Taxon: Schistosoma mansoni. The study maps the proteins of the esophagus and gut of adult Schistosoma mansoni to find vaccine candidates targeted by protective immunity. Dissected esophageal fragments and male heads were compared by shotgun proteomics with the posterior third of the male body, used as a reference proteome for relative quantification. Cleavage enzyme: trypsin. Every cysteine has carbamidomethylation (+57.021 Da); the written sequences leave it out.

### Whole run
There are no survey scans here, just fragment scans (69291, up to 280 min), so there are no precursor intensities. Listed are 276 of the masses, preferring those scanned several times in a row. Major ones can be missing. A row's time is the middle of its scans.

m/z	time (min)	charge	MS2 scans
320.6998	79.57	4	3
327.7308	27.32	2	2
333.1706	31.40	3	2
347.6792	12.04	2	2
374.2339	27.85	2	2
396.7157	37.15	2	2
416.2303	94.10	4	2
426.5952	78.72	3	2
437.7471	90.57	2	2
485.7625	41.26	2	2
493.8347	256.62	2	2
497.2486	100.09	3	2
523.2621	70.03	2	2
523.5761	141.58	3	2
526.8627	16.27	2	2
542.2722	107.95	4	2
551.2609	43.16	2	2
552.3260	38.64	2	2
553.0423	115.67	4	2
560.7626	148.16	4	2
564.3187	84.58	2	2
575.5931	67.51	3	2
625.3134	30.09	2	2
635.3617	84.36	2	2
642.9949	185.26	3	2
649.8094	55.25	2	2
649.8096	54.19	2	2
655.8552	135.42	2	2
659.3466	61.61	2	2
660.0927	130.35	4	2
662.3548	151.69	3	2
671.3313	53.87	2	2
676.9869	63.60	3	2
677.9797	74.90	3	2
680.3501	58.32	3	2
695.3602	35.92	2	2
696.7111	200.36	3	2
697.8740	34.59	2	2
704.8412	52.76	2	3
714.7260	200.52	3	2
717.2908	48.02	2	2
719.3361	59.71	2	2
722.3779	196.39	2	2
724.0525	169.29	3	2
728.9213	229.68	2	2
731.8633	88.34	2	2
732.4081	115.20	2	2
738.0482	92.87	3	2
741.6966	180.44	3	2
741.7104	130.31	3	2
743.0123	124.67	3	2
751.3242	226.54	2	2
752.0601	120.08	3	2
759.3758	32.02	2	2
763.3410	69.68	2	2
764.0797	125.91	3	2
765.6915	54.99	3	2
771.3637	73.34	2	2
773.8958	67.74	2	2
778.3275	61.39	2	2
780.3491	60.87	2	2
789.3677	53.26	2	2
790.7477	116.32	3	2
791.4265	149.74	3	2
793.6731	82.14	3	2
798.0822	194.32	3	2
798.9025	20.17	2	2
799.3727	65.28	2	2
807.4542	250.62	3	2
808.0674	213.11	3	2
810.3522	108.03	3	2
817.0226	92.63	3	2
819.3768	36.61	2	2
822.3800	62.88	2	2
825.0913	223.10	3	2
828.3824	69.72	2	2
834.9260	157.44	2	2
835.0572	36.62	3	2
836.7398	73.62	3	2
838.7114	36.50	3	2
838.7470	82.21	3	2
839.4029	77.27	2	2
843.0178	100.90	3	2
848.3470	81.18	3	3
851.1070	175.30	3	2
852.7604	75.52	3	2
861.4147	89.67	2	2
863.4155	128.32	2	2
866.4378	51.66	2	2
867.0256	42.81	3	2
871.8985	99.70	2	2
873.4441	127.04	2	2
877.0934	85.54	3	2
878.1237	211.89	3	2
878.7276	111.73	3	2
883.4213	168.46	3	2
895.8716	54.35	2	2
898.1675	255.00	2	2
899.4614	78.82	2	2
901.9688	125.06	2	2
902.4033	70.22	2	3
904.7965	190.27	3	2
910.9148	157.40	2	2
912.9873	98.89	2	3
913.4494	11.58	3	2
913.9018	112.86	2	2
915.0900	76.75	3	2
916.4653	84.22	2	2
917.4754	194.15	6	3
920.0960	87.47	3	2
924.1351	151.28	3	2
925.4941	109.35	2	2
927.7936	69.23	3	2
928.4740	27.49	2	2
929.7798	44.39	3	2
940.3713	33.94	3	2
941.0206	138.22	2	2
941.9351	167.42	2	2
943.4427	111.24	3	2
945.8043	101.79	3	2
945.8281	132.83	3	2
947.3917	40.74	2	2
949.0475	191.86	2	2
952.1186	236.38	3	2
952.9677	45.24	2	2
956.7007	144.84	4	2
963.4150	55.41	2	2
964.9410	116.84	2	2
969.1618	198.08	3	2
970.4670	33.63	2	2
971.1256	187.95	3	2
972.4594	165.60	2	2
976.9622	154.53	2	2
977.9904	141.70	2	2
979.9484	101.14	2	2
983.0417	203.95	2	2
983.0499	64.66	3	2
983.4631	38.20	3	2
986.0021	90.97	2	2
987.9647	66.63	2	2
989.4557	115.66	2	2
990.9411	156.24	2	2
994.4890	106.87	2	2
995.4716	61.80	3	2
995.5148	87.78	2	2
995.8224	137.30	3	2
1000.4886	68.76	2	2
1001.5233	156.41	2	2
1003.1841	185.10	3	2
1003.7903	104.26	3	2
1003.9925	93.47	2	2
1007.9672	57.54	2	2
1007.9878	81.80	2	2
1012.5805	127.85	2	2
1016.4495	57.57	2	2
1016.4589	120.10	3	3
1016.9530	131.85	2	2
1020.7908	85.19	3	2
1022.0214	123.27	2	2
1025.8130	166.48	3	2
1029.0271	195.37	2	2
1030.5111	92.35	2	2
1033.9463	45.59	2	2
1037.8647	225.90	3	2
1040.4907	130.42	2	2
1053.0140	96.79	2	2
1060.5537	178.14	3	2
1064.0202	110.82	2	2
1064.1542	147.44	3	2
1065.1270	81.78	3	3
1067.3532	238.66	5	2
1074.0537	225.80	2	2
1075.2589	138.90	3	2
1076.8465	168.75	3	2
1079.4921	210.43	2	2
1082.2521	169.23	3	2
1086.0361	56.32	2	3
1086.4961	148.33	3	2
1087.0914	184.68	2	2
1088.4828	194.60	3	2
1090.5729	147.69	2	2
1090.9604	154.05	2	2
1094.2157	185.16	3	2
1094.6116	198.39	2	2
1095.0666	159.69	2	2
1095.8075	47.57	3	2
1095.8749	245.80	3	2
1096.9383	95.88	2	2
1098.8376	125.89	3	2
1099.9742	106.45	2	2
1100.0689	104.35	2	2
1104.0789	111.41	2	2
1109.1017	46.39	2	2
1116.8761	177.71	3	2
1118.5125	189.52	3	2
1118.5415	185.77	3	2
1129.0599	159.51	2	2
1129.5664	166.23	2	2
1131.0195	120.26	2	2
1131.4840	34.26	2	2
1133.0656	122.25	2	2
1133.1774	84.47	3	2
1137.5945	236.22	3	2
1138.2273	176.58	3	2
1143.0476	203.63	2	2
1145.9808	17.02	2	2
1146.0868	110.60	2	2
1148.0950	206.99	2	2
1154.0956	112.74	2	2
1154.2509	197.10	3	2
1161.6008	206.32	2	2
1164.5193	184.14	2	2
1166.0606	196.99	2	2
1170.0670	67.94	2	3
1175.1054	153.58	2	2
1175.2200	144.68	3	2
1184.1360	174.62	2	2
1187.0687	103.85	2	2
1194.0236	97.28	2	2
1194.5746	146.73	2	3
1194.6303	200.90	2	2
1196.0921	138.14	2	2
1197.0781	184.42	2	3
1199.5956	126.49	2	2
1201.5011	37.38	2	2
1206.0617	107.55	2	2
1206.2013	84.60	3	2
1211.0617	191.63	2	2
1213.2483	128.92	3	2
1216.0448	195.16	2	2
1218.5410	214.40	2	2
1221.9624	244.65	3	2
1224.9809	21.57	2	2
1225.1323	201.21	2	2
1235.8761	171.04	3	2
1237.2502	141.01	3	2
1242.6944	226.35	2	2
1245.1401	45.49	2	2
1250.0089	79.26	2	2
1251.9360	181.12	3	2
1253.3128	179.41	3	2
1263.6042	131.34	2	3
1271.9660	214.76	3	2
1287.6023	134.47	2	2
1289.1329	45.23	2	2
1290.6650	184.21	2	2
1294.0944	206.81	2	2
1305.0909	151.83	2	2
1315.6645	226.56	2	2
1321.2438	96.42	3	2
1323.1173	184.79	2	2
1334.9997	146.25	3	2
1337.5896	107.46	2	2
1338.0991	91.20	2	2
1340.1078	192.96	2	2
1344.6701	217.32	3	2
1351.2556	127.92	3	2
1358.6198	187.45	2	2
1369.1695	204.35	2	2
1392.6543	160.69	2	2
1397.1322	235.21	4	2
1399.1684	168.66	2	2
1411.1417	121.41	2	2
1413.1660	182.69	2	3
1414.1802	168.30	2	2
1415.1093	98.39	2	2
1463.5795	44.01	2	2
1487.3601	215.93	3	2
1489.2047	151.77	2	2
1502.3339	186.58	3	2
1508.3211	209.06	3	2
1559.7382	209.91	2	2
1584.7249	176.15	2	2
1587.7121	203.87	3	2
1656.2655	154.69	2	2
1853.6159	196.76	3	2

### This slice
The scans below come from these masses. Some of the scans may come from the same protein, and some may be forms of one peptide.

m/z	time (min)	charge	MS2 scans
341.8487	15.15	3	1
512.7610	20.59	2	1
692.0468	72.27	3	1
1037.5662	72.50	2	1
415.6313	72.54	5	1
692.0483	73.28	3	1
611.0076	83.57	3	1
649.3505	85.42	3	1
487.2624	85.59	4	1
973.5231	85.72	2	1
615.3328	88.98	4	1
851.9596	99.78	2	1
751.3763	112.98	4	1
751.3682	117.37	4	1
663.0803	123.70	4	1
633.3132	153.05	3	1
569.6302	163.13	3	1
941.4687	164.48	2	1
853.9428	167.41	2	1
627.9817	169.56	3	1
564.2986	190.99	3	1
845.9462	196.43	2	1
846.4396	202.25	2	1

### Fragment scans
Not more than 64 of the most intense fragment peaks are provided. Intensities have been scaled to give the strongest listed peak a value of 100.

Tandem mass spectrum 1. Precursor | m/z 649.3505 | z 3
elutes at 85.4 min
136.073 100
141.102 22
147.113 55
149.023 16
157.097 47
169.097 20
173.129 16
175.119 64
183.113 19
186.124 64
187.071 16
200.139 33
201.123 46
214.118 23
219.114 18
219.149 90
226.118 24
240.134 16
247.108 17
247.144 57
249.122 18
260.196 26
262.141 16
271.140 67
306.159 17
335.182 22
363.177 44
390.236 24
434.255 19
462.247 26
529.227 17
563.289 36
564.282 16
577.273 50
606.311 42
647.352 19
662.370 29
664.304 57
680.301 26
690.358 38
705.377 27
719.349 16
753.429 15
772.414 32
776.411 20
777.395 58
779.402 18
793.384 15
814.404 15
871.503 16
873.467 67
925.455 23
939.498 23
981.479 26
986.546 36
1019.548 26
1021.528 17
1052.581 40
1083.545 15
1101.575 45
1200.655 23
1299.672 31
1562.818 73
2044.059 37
Fragment annotation: 147.113 (y(1)), 157.097 (b(2)), 226.118 (internal-PGA), 262.141 (y(2)), 271.140 (b(3)), 363.177 (internal-PGAH), 390.236 (y(3)), 462.247 (internal-PGAHV), 606.311 (y(5)), 705.377 (y(6)), 776.411 (y(7)), 873.467 (y(8)), 986.546 (y(9)), 1101.575 (y(10)), 1200.655 (y(11)), 1562.818 (y(15))
Proposed peptide: GVNLPGAHVDLPAVSEKDK
Probability correct: 0.99
Source protein: Pyruvate kinase (A0A3Q0KH21)
Probably mixed in: EGQGFISAAEMR (2+, m/z 648.30): 175.119 (y(1)), 187.071 (b(2)), 306.159 (y(2)), 577.273 (y(5)), 664.304 (y(6)), 777.395 (y(7)), 981.479 (y(9))

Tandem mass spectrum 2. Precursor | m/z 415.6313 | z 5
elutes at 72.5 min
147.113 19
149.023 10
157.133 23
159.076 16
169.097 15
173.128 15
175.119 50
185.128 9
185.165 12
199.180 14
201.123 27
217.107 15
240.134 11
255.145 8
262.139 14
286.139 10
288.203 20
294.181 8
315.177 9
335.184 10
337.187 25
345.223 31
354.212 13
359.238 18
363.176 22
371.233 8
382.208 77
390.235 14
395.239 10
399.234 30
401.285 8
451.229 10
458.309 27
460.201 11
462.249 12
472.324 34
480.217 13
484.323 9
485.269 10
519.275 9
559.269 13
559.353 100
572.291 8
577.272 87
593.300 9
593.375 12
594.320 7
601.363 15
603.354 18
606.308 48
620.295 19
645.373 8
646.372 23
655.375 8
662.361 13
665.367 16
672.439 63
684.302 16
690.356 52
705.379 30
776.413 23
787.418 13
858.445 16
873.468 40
Relative to scan 1, the neutral mass is about 128.09 Da heavier. The peaks in common include scan 1's y(1), y(2), y(3), y(5), y(6), y(7) and y(8). Moved by the same mass: scan 1's b(3) to 399.234 (b(4) here).
Fragment annotation: 147.113 (y(1)), 169.097 (b(2)-NH3), 262.139 (y(2)), 363.176 (internal-PGAH), 382.208 (b(4)-NH3), 390.235 (y(3)), 399.234 (b(4)), 460.201 (internal-SEKD), 462.249 (internal-PGAHV), 485.269 (y(9)-NH3++), 519.275 (y(4)), 577.272 (internal-PGAHVD), 606.308 (y(5)), 705.379 (y(6)), 776.413 (y(7)), 873.468 (y(8))
Proposed peptide: KGVNLPGAHVDLPAVSEKDK
Probability correct: 0.90
Source protein: Pyruvate kinase (A0A3Q0KH21)

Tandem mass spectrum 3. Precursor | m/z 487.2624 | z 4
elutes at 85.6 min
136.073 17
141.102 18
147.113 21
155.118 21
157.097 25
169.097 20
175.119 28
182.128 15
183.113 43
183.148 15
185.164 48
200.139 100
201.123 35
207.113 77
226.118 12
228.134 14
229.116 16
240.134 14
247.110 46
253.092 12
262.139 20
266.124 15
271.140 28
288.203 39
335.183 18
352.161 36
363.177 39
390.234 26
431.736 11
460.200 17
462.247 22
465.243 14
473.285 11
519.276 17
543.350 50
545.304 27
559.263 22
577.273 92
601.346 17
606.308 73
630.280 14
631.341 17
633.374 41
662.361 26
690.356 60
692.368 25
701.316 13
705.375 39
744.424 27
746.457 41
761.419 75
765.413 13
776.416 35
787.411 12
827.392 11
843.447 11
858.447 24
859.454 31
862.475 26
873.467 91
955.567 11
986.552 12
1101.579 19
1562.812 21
Same neutral mass as scan 1, at another charge and at about the same time. The peaks in common include that scan's y(3), y(5), y(6), y(7), y(8), y(9), y(10) and y(15).
Fragment annotation: 147.113 (y(1)), 157.097 (b(2)), 226.118 (internal-PGA), 262.139 (y(2)), 266.124 (internal-GAH), 271.140 (b(3)), 352.161 (internal-HVD), 363.177 (internal-PGAH), 390.234 (y(3)), 460.200 (internal-SEKD), 462.247 (internal-PGAHV), 465.243 (internal-HVDL), 519.276 (y(4)), 577.273 (internal-PGAHVD), 606.308 (y(5)), 662.361 (b(14)-NH3++), 705.375 (y(6)), 776.416 (y(7)), 873.467 (y(8)), 986.552 (y(9)), 1101.579 (y(10)), 1562.812 (y(15))
Proposed peptide: GVNLPGAHVDLPAVSEKDK
Probability correct: 0.99
Source protein: Pyruvate kinase (A0A3Q0KH21)

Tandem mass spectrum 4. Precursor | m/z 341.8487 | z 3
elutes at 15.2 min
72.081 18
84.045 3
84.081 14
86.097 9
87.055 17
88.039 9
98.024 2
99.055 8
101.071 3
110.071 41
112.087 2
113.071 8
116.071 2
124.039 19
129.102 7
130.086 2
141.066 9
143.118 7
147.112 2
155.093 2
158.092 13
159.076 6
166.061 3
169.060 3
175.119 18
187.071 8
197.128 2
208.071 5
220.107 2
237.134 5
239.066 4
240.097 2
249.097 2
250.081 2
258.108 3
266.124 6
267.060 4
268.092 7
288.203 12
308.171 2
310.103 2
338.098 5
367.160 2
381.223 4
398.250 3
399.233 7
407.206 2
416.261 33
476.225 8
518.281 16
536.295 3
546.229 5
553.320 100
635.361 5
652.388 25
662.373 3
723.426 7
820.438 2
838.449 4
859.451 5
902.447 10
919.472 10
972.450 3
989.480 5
Fragment annotation: 72.081 (immonium V), 84.045 (immonium Q-NH3), 86.097 (immonium L/I), 87.055 (a(1)), 88.039 (immonium D), 101.071 (immonium Q), 110.071 (immonium H), 112.087 (immonium R-NH3), 158.092 (a(2)), 159.076 (internal-AD-CO), 169.060 (b(2)-NH3), 175.119 (y(1)), 187.071 (internal-AD), 237.134 (internal-VH), 258.108 (internal-ADA), 266.124 (internal-HQ), 288.203 (y(2)), 308.171 (internal-AVH), 398.250 (y(3)-H2O), 399.233 (y(3)-NH3), 416.261 (y(3)), 536.295 (y(4)-NH3), 553.320 (y(4)), 635.361 (y(5)-NH3), 652.388 (y(5)), 723.426 (y(6)), 820.438 (y(7)-H2O), 838.449 (y(7))
Proposed peptide: NADAVHQIR
Probability correct: 0.99
Source protein: Pyruvate kinase (A0A3Q0KH21)

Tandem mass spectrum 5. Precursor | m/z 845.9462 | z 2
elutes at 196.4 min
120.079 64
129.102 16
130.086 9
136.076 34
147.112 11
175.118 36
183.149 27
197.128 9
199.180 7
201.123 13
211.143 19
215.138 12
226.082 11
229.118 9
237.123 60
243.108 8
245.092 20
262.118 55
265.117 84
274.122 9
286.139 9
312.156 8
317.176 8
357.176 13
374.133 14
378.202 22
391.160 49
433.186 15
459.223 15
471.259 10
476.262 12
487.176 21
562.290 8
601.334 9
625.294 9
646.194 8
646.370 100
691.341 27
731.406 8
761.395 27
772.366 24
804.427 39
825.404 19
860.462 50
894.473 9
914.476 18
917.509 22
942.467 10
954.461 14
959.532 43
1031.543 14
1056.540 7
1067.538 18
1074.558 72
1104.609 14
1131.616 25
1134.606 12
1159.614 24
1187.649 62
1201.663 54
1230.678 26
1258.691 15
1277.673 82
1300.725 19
Fragment annotation: 120.079 (immonium F), 175.118 (y(1)), 201.123 (internal-LD-CO), 229.118 (internal-LD), 245.092 (b(2)-NH3), 262.118 (b(2)), 286.139 (internal-DGI), 357.176 (internal-NEI), 374.133 (b(3)-NH3), 391.160 (b(3)), 476.262 (y(4)), 646.370 (y(6)), 761.395 (y(7)), 860.462 (y(8)), 959.532 (y(9)), 1056.540 (y(10)-H2O), 1074.558 (y(10)), 1187.649 (y(11)), 1300.725 (y(12))
Proposed peptide: FNEILDVVDGIMVAR
Probability correct: 0.99
Source protein: Pyruvate kinase (A0A3Q0KH21)
Probably mixed in: TYILPPLYWDGLLK (2+, m/z 846.47): 147.112 (y(1)), 265.117 (b(2)), 378.202 (b(3)), 731.406 (y(6)), 894.473 (y(7)), 1104.609 (y(9)), 1201.663 (y(10))

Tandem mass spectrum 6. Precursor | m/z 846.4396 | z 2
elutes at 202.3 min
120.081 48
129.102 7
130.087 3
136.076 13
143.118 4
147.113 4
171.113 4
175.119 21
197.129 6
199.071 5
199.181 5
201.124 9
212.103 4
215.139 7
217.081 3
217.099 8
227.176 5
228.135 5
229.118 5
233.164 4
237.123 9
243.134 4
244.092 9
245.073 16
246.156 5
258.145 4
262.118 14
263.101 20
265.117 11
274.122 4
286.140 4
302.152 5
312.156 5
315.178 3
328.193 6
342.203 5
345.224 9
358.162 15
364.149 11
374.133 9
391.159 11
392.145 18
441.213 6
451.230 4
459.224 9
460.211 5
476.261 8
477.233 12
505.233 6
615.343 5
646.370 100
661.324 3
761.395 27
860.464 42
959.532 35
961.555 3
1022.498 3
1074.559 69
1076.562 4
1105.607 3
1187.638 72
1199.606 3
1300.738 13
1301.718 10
Relative to scan 5, the neutral mass is about 0.99 Da heavier. Shared peaks include that scan's y(4), y(6), y(7), y(8), y(9), y(10), y(11) and y(12). Moved by the same mass: scan 5's b(2) to 263.101, b(3) to 392.145.
Fragment annotation: 120.081 (immonium F), 143.118 (internal-GI-CO), 171.113 (internal-GI), 175.119 (y(1)), 199.181 (internal-IL-CO), 201.124 (internal-LD-CO), 215.139 (internal-EI-CO), 227.176 (internal-IL), 229.118 (internal-LD), 243.134 (internal-EI), 246.156 (y(2)), 263.101 (b(2)), 286.140 (internal-DGI), 302.152 (internal-GIM), 328.193 (y(3)-NH3), 342.203 (internal-ILD), 345.224 (y(3)), 358.162 (internal-N(deam)EI), 364.149 (a(3)), 374.133 (b(3)-H2O), 392.145 (b(3)), 476.261 (y(4)), 477.233 (a(4)), 505.233 (b(4)), 646.370 (y(6)), 761.395 (y(7)), 860.464 (y(8)), 959.532 (y(9)), 1074.559 (y(10)), 1187.638 (y(11)), 1300.738 (y(12))
Proposed peptide: FN(deam)EILDVVDGIMVAR
Probability correct: 0.98
Source protein: Pyruvate kinase (A0A3Q0KH21)

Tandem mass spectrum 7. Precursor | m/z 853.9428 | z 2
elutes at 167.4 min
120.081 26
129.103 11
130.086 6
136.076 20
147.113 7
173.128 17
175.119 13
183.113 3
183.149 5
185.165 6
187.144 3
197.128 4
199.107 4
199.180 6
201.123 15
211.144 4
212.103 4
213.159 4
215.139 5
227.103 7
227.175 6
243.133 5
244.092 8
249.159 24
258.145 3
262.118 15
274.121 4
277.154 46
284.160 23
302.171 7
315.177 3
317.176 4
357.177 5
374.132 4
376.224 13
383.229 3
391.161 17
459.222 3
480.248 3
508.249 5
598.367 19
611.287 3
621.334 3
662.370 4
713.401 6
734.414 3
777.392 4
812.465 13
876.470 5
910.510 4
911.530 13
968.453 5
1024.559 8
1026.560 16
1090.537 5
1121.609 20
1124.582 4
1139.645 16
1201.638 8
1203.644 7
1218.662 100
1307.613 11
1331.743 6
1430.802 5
Against scan 5, the neutral mass is about 15.99 Da heavier. The peaks in common include scan 5's b(2), b(3) and y(1). Moved by the same mass: that scan's y(6) to 662.370, y(7) to 777.392, y(8) to 876.470, y(10) to 1090.537, y(11) to 1203.644.
Fragment annotation: 120.081 (immonium F), 175.119 (y(1)), 262.118 (b(2)), 374.132 (b(3)-NH3), 391.161 (b(3)), 598.367 (y(6)-CH4SO), 662.370 (y(6)), 777.392 (y(7)), 812.465 (y(8)-CH4SO), 876.470 (y(8)), 911.530 (y(9)-CH4SO), 1026.560 (y(10)-CH4SO), 1090.537 (y(10)), 1139.645 (y(11)-CH4SO), 1203.644 (y(11))
Proposed peptide: FNEILDVVDGIM(ox)VAR
Probability correct: 0.99
Source protein: Pyruvate kinase (A0A3Q0KH21)
Probably mixed in: IYVLPPNAQILFYR (2+, m/z 853.98): 277.154 (b(2)), 376.224 (b(3)), 910.510 (y(7)), 1024.559 (y(8)), 1121.609 (y(9)), 1218.662 (y(10)), 1331.743 (y(11))

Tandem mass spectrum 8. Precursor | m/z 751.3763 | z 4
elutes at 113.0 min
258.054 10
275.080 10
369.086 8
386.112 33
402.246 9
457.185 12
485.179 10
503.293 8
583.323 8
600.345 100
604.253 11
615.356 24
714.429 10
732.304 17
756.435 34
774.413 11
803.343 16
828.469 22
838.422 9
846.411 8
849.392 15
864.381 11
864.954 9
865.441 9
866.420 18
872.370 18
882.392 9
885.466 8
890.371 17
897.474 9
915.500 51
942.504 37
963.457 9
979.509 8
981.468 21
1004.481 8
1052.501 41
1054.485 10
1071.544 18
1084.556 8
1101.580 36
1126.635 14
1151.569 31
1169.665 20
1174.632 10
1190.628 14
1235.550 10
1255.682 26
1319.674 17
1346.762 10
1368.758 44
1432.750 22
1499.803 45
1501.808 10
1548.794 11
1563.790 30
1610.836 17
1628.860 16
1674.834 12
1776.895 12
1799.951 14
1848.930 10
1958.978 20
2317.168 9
Fragment annotation: 258.054 (b(2)-NH3), 275.080 (b(2)), 369.086 (b(3)-NH3), 386.112 (b(3)), 457.185 (a(4)), 485.179 (b(4)), 838.422 (a(8)), 849.392 (b(8)-NH3), 866.420 (b(8)), 979.509 (b(9)), 1126.635 (y(10)-CH4SO), 1190.628 (y(10)), 1319.674 (y(11)), 1368.758 (y(12)-CH4SO), 1432.750 (y(12)), 1499.803 (y(13)-CH4SO), 1563.790 (y(13)), 1674.834 (y(14)-NH3)
Proposed peptide: CNQ(-nh3)VGKPVICATQMLESM(ox)TTKPRPTR
Probability correct: 0.30
Other contenders: CN(-nh3)QVGKPVICATQMLESM(ox)TTKPRPTR (prob. 0.05)
Source protein: Pyruvate kinase (A0A3Q0KH21), if the peptide is right

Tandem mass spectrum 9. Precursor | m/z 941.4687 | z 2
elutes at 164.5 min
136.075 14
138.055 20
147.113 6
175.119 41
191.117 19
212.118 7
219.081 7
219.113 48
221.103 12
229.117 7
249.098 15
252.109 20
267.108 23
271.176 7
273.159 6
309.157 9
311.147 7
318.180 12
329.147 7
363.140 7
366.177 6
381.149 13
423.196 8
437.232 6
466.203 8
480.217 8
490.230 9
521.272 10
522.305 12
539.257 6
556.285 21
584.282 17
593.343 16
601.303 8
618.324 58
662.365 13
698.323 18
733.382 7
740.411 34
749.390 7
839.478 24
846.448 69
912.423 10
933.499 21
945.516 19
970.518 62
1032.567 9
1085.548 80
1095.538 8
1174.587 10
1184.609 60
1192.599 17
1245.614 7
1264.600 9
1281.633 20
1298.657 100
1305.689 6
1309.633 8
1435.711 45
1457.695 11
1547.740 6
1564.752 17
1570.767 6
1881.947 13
Fragment annotation: 175.119 (y(1)), 191.117 (a(2)), 219.113 (b(2)), 229.117 (internal-VE), 249.098 (internal-EH-H2O), 252.109 (internal-HN), 267.108 (internal-EH), 271.176 (y(2)-NH3), 318.180 (b(3)), 329.147 (internal-NVD), 363.140 (internal-EHN-H2O), 366.177 (internal-VEH), 381.149 (internal-EHN), 466.203 (internal-HNVD), 480.217 (internal-VEHN), 522.305 (y(4)), 556.285 (a(5)), 584.282 (b(5)), 593.343 (y(5)), 698.323 (b(6)), 740.411 (y(6)), 839.478 (y(7)), 912.423 (b(8)), 970.518 (y(8)), 1085.548 (y(9)), 1184.609 (y(10)), 1281.633 (y(11)-NH3), 1298.657 (y(11)), 1435.711 (y(12)), 1547.740 (y(13)-NH3), 1564.752 (y(13))
Proposed peptide: FAVEHNVDMVFASFIR
Probability correct: 0.99
Source protein: Pyruvate kinase (A0A3Q0KH21)

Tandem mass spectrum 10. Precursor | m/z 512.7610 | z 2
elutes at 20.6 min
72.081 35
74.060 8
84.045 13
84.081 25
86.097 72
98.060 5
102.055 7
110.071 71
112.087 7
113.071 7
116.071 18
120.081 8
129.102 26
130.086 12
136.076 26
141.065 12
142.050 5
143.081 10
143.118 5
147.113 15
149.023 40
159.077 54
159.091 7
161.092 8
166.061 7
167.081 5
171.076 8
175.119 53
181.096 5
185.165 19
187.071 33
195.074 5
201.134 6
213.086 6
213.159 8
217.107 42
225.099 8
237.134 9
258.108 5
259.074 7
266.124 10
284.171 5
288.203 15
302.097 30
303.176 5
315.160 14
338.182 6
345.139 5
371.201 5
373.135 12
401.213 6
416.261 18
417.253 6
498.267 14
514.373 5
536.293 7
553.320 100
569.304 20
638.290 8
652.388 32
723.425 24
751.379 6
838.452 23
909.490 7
Against scan 4, the neutral mass is about 0.98 Da heavier. Shared peaks include scan 4's y(1), y(2), y(3), y(4), y(5), y(6) and y(7).
Fragment annotation: 72.081 (immonium V), 84.045 (immonium Q-NH3), 86.097 (immonium L/I), 110.071 (immonium H), 112.087 (immonium R-NH3), 159.077 (a(2)), 175.119 (y(1)), 187.071 (b(2)), 237.134 (internal-VH), 258.108 (internal-ADA), 266.124 (internal-HQ), 288.203 (y(2)), 302.097 (b(3)), 345.139 (a(4)), 373.135 (b(4)), 416.261 (y(3)), 536.293 (y(4)-NH3), 553.320 (y(4)), 652.388 (y(5)), 723.425 (y(6)), 838.452 (y(7)), 909.490 (y(8))
Proposed peptide: N(deam)ADAVHQIR
Probability correct: 0.99
Source protein: Pyruvate kinase (A0A3Q0KH21)

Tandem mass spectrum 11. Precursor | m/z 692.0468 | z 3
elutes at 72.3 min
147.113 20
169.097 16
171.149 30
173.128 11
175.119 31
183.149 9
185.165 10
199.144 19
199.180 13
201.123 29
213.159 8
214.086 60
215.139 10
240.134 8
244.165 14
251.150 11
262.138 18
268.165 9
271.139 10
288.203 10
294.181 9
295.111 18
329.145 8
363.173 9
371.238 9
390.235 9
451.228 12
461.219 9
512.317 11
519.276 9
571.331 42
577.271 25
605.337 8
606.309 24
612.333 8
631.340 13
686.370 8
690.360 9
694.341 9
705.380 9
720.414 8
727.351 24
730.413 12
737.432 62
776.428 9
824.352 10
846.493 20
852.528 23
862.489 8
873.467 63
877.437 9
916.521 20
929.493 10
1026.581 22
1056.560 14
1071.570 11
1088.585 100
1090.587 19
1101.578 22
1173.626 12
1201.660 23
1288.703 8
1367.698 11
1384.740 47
The same neutral mass as scan 2, at another charge and at about the same time. Recurring here: that scan's y(1), y(2), y(3), y(4), y(5), y(6) and y(8).
Fragment annotation: 147.113 (y(1)), 169.097 (b(2)-NH3), 262.138 (y(2)), 268.165 (b(3)-NH3), 271.139 (internal-GVN), 390.235 (y(3)), 512.317 (b(5)), 519.276 (y(4)), 577.271 (internal-PGAHVD), 606.309 (y(5)), 612.333 (internal-PAVSEK), 686.370 (prec-NH3+++), 705.380 (y(6)), 720.414 (b(8)-NH3), 737.432 (b(8)), 873.467 (y(8)), 1071.570 (b(11)-NH3), 1088.585 (b(11)), 1101.578 (y(10)), 1201.660 (b(12))
Proposed peptide: KGVNLPGAHVDLPAVSEKDK
Probability correct: 0.99
Source protein: Pyruvate kinase (A0A3Q0KH21)

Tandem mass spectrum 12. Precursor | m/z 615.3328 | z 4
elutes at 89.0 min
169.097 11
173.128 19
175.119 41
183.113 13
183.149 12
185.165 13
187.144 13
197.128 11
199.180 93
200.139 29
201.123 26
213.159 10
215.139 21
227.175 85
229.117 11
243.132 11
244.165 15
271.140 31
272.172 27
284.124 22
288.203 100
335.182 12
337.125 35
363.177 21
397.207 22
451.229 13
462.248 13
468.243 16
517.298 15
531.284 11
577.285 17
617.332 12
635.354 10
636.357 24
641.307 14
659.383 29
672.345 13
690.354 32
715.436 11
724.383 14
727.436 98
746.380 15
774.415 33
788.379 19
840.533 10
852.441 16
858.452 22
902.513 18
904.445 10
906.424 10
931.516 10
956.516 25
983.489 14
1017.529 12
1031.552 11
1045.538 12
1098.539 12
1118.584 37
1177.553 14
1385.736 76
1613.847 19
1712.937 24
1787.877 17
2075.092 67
Compared with scan 1, this peptide measures about 512.27 Da heavier. Recurring here: scan 1's b(3). Shifted by that mass: scan 1's y(1) to 659.383 (y(5) here), y(2) to 774.415 (y(6) here), y(3) to 902.513 (y(7) here), y(5) to 1118.584 (y(9) here), y(8) to 1385.736 (y(12) here).
Fragment annotation: 175.119 (y(1)), 271.140 (b(3)), 288.203 (y(2)), 363.177 (internal-PGAH), 397.207 (internal-DLPA), 462.248 (internal-PGAHV), 531.284 (y(4)), 617.332 (y(16)+++), 659.383 (y(5)), 724.383 (b(21)+++), 774.415 (y(6)), 902.513 (y(7)), 1031.552 (y(8)), 1118.584 (y(9)), 1385.736 (y(12)), 1613.847 (y(14)), 1712.937 (y(15)), 2075.092 (y(19))
Proposed peptide: GVNLPGAHVDLPAVSEKDKQDLR
Probability correct: 0.99
Source protein: Pyruvate kinase (A0A3Q0KH21)

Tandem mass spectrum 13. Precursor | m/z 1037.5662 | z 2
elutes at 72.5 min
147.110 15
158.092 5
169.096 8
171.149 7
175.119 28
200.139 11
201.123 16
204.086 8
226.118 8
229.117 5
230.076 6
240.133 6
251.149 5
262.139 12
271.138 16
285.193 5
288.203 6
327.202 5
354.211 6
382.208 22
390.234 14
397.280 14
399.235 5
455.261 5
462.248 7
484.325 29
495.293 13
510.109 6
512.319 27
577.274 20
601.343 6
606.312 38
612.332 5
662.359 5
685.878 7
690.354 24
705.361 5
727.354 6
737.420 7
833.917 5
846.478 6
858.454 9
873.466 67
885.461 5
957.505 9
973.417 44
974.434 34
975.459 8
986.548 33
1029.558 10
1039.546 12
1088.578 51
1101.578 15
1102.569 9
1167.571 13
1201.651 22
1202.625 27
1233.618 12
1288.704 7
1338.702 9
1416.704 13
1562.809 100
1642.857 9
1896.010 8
The same neutral mass as scan 11, in a different charge state and at about the same time. The peaks in common include scan 11's b(8), b(11), b(12), y(2), y(3), y(5), y(8) and y(10).
Fragment annotation: 169.096 (b(2)-NH3), 201.123 (internal-DL-CO), 226.118 (internal-PGA), 229.117 (internal-DL), 262.139 (y(2)), 271.138 (internal-GVN), 285.193 (b(3)), 327.202 (internal-VNL), 382.208 (b(4)-NH3), 390.234 (y(3)), 399.235 (b(4)), 462.248 (internal-PGAHV), 484.325 (a(5)), 495.293 (b(5)-NH3), 512.319 (b(5)), 577.274 (internal-PGAHVD), 601.343 (b(12)++), 606.312 (y(5)), 612.332 (internal-PAVSEK), 737.420 (b(8)), 873.466 (y(8)), 986.548 (y(9)), 1088.578 (b(11)), 1101.578 (y(10)), 1201.651 (b(12)), 1562.809 (y(15))
Proposed peptide: KGVNLPGAHVDLPAVSEKDK
Probability correct: 0.99
Source protein: Pyruvate kinase (A0A3Q0KH21)

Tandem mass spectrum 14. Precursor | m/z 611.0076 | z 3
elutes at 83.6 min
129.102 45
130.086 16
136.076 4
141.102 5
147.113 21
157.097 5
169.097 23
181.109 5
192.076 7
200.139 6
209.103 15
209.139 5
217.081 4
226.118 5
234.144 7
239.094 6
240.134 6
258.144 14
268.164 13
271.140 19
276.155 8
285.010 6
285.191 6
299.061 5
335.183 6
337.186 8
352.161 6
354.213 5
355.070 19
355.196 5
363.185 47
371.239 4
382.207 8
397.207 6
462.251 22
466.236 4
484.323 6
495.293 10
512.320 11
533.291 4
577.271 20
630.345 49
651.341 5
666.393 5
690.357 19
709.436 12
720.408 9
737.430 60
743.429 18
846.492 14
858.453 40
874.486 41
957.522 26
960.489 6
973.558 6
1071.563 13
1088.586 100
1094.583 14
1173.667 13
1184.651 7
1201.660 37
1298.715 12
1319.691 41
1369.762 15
Relative to scan 13, the neutral mass is about 243.12 Da lighter. Shared peaks include that scan's b(3), b(5), b(8), b(11) and b(12). Moved by the same mass: that scan's y(3) to 147.113 (y(1) here), y(5) to 363.185 (y(3) here), y(8) to 630.345 (y(6) here), y(9) to 743.429 (y(7) here), y(10) to 858.453 (y(8) here).
Fragment annotation: 129.102 (y(1)-H2O), 130.086 (y(1)-NH3), 147.113 (y(1)), 157.097 (internal-GV), 169.097 (b(2)-NH3), 181.109 (internal-AH-CO), 209.103 (internal-AH), 217.081 (internal-SE), 226.118 (internal-PGA), 258.144 (y(2)-H2O), 268.164 (b(3)-NH3), 271.140 (internal-GVN), 276.155 (y(2)), 285.191 (b(3)), 352.161 (internal-HVD), 355.196 (internal-PAVS), 363.185 (y(3)), 382.207 (b(4)-NH3), 397.207 (internal-DLPA), 462.251 (y(4)), 484.323 (a(5)), 495.293 (b(5)-NH3), 512.320 (b(5)), 533.291 (y(5)), 577.271 (internal-PGAHVD), 630.345 (y(6)), 651.341 (y(13)-H2O++), 666.393 (b(7)), 709.436 (a(8)), 720.408 (b(8)-NH3), 737.430 (b(8)), 743.429 (y(7)), 846.492 (a(9)), 858.453 (y(8)), 874.486 (b(9)), 957.522 (y(9)), 973.558 (b(10)), 1071.563 (b(11)-NH3), 1088.586 (b(11)), 1094.583 (y(10)), 1173.667 (a(12)), 1184.651 (b(12)-NH3), 1201.660 (b(12)), 1298.715 (b(13)), 1319.691 (y(13)), 1369.762 (b(14))
Proposed peptide: KGVNLPGAHVDLPAVSEK
Probability correct: 0.99
Source protein: Pyruvate kinase (A0A3Q0KH21)

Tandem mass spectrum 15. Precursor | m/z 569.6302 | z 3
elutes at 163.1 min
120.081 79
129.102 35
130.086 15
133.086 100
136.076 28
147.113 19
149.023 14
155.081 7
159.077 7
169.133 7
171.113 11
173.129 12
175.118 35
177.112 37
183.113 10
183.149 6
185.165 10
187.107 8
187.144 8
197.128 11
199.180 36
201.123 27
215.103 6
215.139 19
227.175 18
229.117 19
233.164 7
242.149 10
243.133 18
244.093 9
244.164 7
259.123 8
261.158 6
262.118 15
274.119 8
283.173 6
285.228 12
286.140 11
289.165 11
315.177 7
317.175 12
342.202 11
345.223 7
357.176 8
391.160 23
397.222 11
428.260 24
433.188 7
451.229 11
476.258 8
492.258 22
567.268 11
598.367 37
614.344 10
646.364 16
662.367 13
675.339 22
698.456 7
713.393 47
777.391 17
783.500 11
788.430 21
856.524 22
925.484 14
The same neutral mass as scan 7, at another charge, but 4 min earlier. Shared peaks include that scan's b(2), b(3), y(1), y(6) and y(7).
Fragment annotation: 120.081 (immonium F), 175.118 (y(1)), 262.118 (b(2)), 345.223 (y(3)), 391.160 (b(3)), 428.260 (y(4)-CH4SO), 492.258 (y(4)), 598.367 (y(6)-CH4SO), 662.367 (y(6)), 713.393 (y(7)-CH4SO), 777.391 (y(7))
Proposed peptide: FNEILDVVDGIM(ox)VAR
Probability correct: 0.99
Source protein: Pyruvate kinase (A0A3Q0KH21)

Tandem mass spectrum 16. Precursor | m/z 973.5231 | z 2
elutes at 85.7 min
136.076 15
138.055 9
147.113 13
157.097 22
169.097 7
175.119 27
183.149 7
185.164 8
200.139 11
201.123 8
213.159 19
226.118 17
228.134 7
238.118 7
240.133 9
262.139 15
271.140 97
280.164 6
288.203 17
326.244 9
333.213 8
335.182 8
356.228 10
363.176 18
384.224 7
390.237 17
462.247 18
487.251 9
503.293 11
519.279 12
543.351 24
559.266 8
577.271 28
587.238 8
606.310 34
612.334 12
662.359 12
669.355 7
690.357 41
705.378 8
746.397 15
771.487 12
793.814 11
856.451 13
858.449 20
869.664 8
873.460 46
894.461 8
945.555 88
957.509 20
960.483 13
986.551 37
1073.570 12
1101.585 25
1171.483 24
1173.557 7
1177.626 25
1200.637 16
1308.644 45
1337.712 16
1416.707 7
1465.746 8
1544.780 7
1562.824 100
Same neutral mass as scan 1, in a different charge state and at about the same time. Recurring here: that scan's y(3), y(5), y(6), y(8), y(9), y(10), y(11) and y(15).
Fragment annotation: 147.113 (y(1)), 157.097 (b(2)), 169.097 (internal-PA), 200.139 (internal-NL-CO), 226.118 (internal-PGA), 228.134 (internal-NL), 262.139 (y(2)), 271.140 (b(3)), 356.228 (a(4)), 363.176 (internal-PGAH), 384.224 (b(4)), 390.237 (y(3)), 462.247 (internal-PGAHV), 519.279 (y(4)), 577.271 (internal-PGAHVD), 606.310 (y(5)), 612.334 (b(13)-H2O++), 662.359 (b(14)-NH3++), 669.355 (y(12)++), 705.378 (y(6)), 746.397 (b(8)), 856.451 (y(8)-NH3), 873.460 (y(8)), 960.483 (b(10)), 986.551 (y(9)), 1073.570 (b(11)), 1101.585 (y(10)), 1200.637 (y(11)), 1337.712 (y(12)), 1465.746 (y(14)), 1544.780 (y(15)-H2O), 1562.824 (y(15))
Proposed peptide: GVNLPGAHVDLPAVSEKDK
Probability correct: 0.99
Source protein: Pyruvate kinase (A0A3Q0KH21)

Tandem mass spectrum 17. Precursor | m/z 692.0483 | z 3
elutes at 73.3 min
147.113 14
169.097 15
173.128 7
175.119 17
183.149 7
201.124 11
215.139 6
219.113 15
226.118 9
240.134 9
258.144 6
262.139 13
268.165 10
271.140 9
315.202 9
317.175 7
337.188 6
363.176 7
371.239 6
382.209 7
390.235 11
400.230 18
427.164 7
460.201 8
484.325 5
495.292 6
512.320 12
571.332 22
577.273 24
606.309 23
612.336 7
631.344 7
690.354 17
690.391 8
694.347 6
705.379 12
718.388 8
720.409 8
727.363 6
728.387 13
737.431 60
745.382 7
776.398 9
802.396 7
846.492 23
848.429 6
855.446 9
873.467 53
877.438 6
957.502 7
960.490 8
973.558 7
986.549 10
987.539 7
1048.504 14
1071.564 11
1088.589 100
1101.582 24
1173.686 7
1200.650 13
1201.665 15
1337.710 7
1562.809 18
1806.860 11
Same neutral mass as scan 2, in a different charge state. Shared peaks include scan 2's y(1), y(2), y(3), y(5), y(6) and y(8).
Fragment annotation: 147.113 (y(1)), 169.097 (b(2)-NH3), 226.118 (internal-PGA), 240.134 (internal-EK-H2O), 258.144 (internal-EK), 262.139 (y(2)), 268.165 (b(3)-NH3), 271.140 (internal-GVN), 363.176 (internal-PGAH), 382.209 (b(4)-NH3), 390.235 (y(3)), 460.201 (internal-SEKD), 484.325 (a(5)), 495.292 (b(5)-NH3), 512.320 (b(5)), 577.273 (internal-PGAHVD), 606.309 (y(5)), 612.336 (internal-PAVSEK), 705.379 (y(6)), 720.409 (b(8)-NH3), 737.431 (b(8)), 873.467 (y(8)), 973.558 (b(10)), 986.549 (y(9)), 1071.564 (b(11)-NH3), 1088.589 (b(11)), 1101.582 (y(10)), 1200.650 (y(11)), 1201.665 (b(12)), 1337.710 (y(12)), 1562.809 (y(15))
Proposed peptide: KGVNLPGAHVDLPAVSEKDK
Probability correct: 0.99
Source protein: Pyruvate kinase (A0A3Q0KH21)

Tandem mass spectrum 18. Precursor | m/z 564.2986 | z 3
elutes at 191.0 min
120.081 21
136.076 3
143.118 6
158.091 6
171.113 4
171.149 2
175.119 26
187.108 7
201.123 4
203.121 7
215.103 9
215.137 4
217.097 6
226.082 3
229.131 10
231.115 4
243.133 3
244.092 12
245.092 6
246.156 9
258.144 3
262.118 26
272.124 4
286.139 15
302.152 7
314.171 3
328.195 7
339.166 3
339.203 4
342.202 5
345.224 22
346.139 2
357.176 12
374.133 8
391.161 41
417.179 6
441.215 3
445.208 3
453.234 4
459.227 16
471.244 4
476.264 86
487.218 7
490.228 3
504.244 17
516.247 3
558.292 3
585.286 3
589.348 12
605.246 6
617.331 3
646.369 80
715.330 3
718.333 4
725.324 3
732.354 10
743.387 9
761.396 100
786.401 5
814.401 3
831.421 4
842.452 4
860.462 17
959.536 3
Same neutral mass as scan 5, in a different charge state, but 5 min earlier. The peaks in common include that scan's b(2), b(3), y(1), y(4), y(6), y(7), y(8) and y(9).
Fragment annotation: 120.081 (immonium F), 143.118 (internal-GI-CO), 158.091 (y(1)-NH3), 171.113 (internal-GI), 175.119 (y(1)), 187.108 (internal-DV-CO), 203.121 (internal-MV-CO), 215.103 (internal-DV), 215.137 (internal-EI-CO), 226.082 (internal-NE-H2O), 229.131 (y(2)-NH3), 231.115 (internal-MV), 243.133 (internal-EI), 244.092 (internal-NE), 245.092 (b(2)-NH3), 246.156 (y(2)), 262.118 (b(2)), 272.124 (internal-VDG), 286.139 (internal-DGI), 302.152 (internal-GIM), 314.171 (internal-DVV), 328.195 (y(3)-NH3), 339.166 (internal-NEI-H2O), 342.202 (internal-ILD), 345.224 (y(3)), 357.176 (internal-NEI), 374.133 (b(3)-NH3), 391.161 (b(3)), 417.179 (internal-DGIM), 471.244 (internal-EILD), 476.264 (y(4)), 487.218 (b(4)-NH3), 504.244 (b(4)), 558.292 (prec-H2O+++), 589.348 (y(5)), 617.331 (b(5)), 646.369 (y(6)), 715.330 (b(6)-NH3), 732.354 (b(6)), 743.387 (y(7)-H2O), 761.396 (y(7)), 814.401 (b(7)-NH3), 831.421 (b(7)), 842.452 (y(8)-H2O), 860.462 (y(8)), 959.536 (y(9))
Proposed peptide: FNEILDVVDGIMVAR
Probability correct: 0.99
Source protein: Pyruvate kinase (A0A3Q0KH21)

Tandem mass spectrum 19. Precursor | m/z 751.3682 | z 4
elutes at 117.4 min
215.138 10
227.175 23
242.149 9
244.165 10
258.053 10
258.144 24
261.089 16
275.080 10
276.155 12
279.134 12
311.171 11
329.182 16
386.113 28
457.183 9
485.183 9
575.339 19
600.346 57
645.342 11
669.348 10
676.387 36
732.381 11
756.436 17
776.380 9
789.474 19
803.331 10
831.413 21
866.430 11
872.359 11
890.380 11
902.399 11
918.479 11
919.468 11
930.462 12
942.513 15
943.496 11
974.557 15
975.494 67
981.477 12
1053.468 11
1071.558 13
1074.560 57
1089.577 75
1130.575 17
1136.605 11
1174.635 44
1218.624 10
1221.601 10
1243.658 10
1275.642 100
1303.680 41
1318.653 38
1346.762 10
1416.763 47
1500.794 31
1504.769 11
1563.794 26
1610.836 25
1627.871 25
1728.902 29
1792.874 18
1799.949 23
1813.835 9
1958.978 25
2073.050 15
Fragment annotation: 258.053 (b(2)-NH3), 275.080 (b(2)), 386.113 (b(3)), 457.183 (a(4)), 485.183 (b(4)), 866.430 (b(8)), 1174.635 (y(10)), 1303.680 (y(11)), 1416.763 (y(12)), 1563.794 (y(13)), 1728.902 (y(15)-CH4SO), 1799.949 (y(16)-CH4SO), 2073.050 (y(18)-CH4SO)
Proposed peptide: CNQ(-nh3)VGKPVICATQM(ox)LESMTTKPRPTR
Probability correct: 0.25
Other contenders: CN(-nh3)QVGKPVICATQM(ox)LESMTTKPRPTR (prob. 0.10)
Source protein: Pyruvate kinase (A0A3Q0KH21), if the peptide is right

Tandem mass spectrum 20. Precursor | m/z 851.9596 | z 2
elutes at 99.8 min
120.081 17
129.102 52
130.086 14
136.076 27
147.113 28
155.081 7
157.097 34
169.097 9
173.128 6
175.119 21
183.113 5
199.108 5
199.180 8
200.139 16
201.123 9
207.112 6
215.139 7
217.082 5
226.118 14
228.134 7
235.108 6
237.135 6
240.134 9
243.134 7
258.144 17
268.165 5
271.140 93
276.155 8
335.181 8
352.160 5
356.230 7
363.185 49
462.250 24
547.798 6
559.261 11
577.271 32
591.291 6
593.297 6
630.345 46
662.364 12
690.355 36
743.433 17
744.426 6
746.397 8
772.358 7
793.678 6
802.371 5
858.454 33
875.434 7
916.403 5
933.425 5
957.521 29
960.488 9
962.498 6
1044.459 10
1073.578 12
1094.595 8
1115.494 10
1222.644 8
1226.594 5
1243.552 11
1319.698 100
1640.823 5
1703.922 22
Relative to scan 14, this peptide measures about 128.10 Da lighter. The peaks in common include scan 14's y(3), y(4), y(6), y(7), y(8), y(9), y(10) and y(13). Moved by the same mass: that scan's b(3) to 157.097 (b(2) here), b(9) to 746.397 (b(8) here), b(11) to 960.488 (b(10) here), b(12) to 1073.578 (b(11) here).
Fragment annotation: 129.102 (a(2)), 130.086 (y(1)-NH3), 147.113 (y(1)), 155.081 (internal-PG), 157.097 (b(2)), 169.097 (internal-PA), 200.139 (internal-NL-CO), 217.082 (internal-SE), 226.118 (internal-PGA), 228.134 (internal-NL), 237.135 (internal-HV), 258.144 (y(2)-H2O), 268.165 (internal-LPG), 271.140 (b(3)), 276.155 (y(2)), 352.160 (internal-HVD), 363.185 (y(3)), 462.250 (y(4)), 547.798 (y(10)++), 577.271 (internal-PGAHVD), 630.345 (y(6)), 662.364 (b(14)-NH3++), 743.433 (y(7)), 746.397 (b(8)), 858.454 (y(8)), 957.521 (y(9)), 960.488 (b(10)), 1073.578 (b(11)), 1094.595 (y(10)), 1222.644 (y(12)), 1319.698 (y(13))
Proposed peptide: GVNLPGAHVDLPAVSEK
Probability correct: 0.99
Source protein: Pyruvate kinase (A0A3Q0KH21)

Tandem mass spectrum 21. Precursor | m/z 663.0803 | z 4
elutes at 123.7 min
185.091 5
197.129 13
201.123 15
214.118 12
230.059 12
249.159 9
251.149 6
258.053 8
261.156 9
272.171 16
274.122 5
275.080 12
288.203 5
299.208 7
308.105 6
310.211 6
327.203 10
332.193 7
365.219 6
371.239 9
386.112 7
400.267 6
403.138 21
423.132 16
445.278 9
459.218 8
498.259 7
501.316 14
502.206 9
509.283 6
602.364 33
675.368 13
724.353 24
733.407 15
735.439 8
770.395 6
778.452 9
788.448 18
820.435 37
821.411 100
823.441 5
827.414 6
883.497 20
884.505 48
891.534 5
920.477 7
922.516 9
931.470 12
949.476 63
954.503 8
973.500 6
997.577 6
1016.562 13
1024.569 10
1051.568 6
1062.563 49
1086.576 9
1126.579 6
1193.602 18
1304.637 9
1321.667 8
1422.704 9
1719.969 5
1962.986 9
Fragment annotation: 197.129 (internal-PV), 258.053 (b(2)-NH3), 272.171 (y(2)), 274.122 (internal-IC), 275.080 (b(2)), 310.211 (internal-PVI), 327.203 (internal-TKP), 386.112 (b(3)-NH3), 400.267 (y(3)), 403.138 (b(3)), 501.316 (y(4)), 502.206 (b(4)), 602.364 (y(5)), 733.407 (y(6)), 820.435 (y(7)), 931.470 (y(8)-H2O), 949.476 (y(8)), 1062.563 (y(9)), 1193.602 (y(10)), 1304.637 (y(11)-NH3), 1321.667 (y(11)), 1422.704 (y(12)), 1962.986 (y(17))
Proposed peptide: CNQVGKPVICATQMLESMTTKPR
Probability correct: 0.99
Source protein: Pyruvate kinase (A0A3Q0KH21)

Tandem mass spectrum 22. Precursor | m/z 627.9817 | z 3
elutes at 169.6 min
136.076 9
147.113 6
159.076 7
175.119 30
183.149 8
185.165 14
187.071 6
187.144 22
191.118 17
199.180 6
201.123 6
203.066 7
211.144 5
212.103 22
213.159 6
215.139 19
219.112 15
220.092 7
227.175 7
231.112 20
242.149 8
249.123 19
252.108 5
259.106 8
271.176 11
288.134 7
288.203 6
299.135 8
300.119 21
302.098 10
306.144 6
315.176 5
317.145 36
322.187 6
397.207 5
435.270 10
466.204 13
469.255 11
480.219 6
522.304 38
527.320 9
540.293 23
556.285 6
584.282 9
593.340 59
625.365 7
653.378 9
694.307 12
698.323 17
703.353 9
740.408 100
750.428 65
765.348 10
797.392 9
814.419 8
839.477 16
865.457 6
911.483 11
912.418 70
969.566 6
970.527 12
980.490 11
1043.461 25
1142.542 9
Same neutral mass as scan 9, at another charge, but 5 min later. The peaks in common include scan 9's b(5), b(6), b(8), y(1), y(4), y(5), y(6) and y(7).
Fragment annotation: 159.076 (internal-AS), 175.119 (y(1)), 191.118 (a(2)), 219.112 (b(2)), 252.108 (internal-HN), 271.176 (y(2)-NH3), 288.134 (internal-FAS-H2O), 288.203 (y(2)), 306.144 (internal-FAS), 435.270 (y(3)), 466.204 (internal-HNVD), 480.219 (internal-VEHN), 522.304 (y(4)), 556.285 (a(5)), 584.282 (b(5)), 593.340 (y(5)), 698.323 (b(6)), 740.408 (y(6)), 797.392 (b(7)), 839.477 (y(7)), 912.418 (b(8)), 1043.461 (b(9))
Proposed peptide: FAVEHNVDMVFASFIR
Probability correct: 0.99
Source protein: Pyruvate kinase (A0A3Q0KH21)

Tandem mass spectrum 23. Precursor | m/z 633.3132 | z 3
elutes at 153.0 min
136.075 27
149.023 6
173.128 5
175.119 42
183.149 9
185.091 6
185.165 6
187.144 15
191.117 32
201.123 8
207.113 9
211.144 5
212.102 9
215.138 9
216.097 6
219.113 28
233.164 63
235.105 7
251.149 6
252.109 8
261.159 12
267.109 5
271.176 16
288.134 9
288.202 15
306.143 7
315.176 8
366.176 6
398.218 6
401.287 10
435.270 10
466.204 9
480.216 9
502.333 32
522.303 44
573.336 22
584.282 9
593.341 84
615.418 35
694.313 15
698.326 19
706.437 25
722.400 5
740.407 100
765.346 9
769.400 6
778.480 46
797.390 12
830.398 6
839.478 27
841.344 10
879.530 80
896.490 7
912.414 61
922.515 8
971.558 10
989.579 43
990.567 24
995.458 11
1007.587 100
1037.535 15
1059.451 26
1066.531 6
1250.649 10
Compared with scan 22, the neutral mass is about 15.99 Da heavier. Shared peaks include that scan's b(8), y(1), y(2), y(3), y(4), y(5), y(6) and y(7). Moved by the same mass: scan 22's b(9) to 1059.451.
Fragment annotation: 175.119 (y(1)), 191.117 (a(2)), 219.113 (b(2)), 271.176 (y(2)-NH3), 288.134 (internal-FAS-H2O), 288.202 (y(2)), 306.143 (internal-FAS), 366.176 (internal-VEH), 435.270 (y(3)), 466.204 (internal-HNVD), 480.216 (internal-VEHN), 522.303 (y(4)), 584.282 (b(5)), 593.341 (y(5)), 698.326 (b(6)), 722.400 (y(6)-H2O), 740.407 (y(6)), 769.400 (a(7)), 797.390 (b(7)), 839.478 (y(7)), 912.414 (b(8)), 922.515 (y(8)-CH4SO), 995.458 (b(9)-CH4SO), 1037.535 (y(9)-CH4SO), 1059.451 (b(9)), 1250.649 (y(11)-CH4SO)
Proposed peptide: FAVEHNVDM(ox)VFASFIR
Probability correct: 0.99
Source protein: Pyruvate kinase (A0A3Q0KH21)

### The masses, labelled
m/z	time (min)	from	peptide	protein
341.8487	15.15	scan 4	NADAVHQIR	Pyruvate kinase (A0A3Q0KH21)
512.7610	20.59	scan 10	N(deam)ADAVHQIR	Pyruvate kinase (A0A3Q0KH21)
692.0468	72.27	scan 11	KGVNLPGAHVDLPAVSEKDK	Pyruvate kinase (A0A3Q0KH21)
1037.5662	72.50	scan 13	KGVNLPGAHVDLPAVSEKDK	Pyruvate kinase (A0A3Q0KH21)
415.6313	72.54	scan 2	KGVNLPGAHVDLPAVSEKDK	Pyruvate kinase (A0A3Q0KH21)
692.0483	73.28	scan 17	KGVNLPGAHVDLPAVSEKDK	Pyruvate kinase (A0A3Q0KH21)
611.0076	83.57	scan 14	KGVNLPGAHVDLPAVSEK	Pyruvate kinase (A0A3Q0KH21)
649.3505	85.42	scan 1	GVNLPGAHVDLPAVSEKDK	Pyruvate kinase (A0A3Q0KH21)
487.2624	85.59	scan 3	GVNLPGAHVDLPAVSEKDK	Pyruvate kinase (A0A3Q0KH21)
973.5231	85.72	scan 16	GVNLPGAHVDLPAVSEKDK	Pyruvate kinase (A0A3Q0KH21)
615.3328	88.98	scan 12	GVNLPGAHVDLPAVSEKDKQDLR	Pyruvate kinase (A0A3Q0KH21)
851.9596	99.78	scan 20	GVNLPGAHVDLPAVSEK	Pyruvate kinase (A0A3Q0KH21)
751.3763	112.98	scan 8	CNQ(-nh3)VGKPVICATQMLESM(ox)TTKPRPTR (only a guess)	Pyruvate kinase (A0A3Q0KH21), if the peptide is right
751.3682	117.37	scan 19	CNQ(-nh3)VGKPVICATQM(ox)LESMTTKPRPTR (only a guess)	Pyruvate kinase (A0A3Q0KH21), if the peptide is right
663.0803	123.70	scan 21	CNQVGKPVICATQMLESMTTKPR	Pyruvate kinase (A0A3Q0KH21)
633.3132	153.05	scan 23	FAVEHNVDM(ox)VFASFIR	Pyruvate kinase (A0A3Q0KH21)
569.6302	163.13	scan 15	FNEILDVVDGIM(ox)VAR	Pyruvate kinase (A0A3Q0KH21)
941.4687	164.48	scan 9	FAVEHNVDMVFASFIR	Pyruvate kinase (A0A3Q0KH21)
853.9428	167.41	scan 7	FNEILDVVDGIM(ox)VAR	Pyruvate kinase (A0A3Q0KH21)
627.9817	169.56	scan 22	FAVEHNVDMVFASFIR	Pyruvate kinase (A0A3Q0KH21)
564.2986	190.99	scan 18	FNEILDVVDGIMVAR	Pyruvate kinase (A0A3Q0KH21)
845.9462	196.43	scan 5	FNEILDVVDGIMVAR	Pyruvate kinase (A0A3Q0KH21)
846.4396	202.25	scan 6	FN(deam)EILDVVDGIMVAR	Pyruvate kinase (A0A3Q0KH21)

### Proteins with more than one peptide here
- Scans 1, 2, 3, 4, 5, 6, 7, 9, 10, 11, 12, 13, 14, 15, 16, 17, 18, 20, 21, 22 and 23: 9 peptides of Pyruvate kinase (A0A3Q0KH21). These scans cover residues 219-267, 292-306 and 329-351 of its 561 residues. Scans 8 and 19 may belong here too.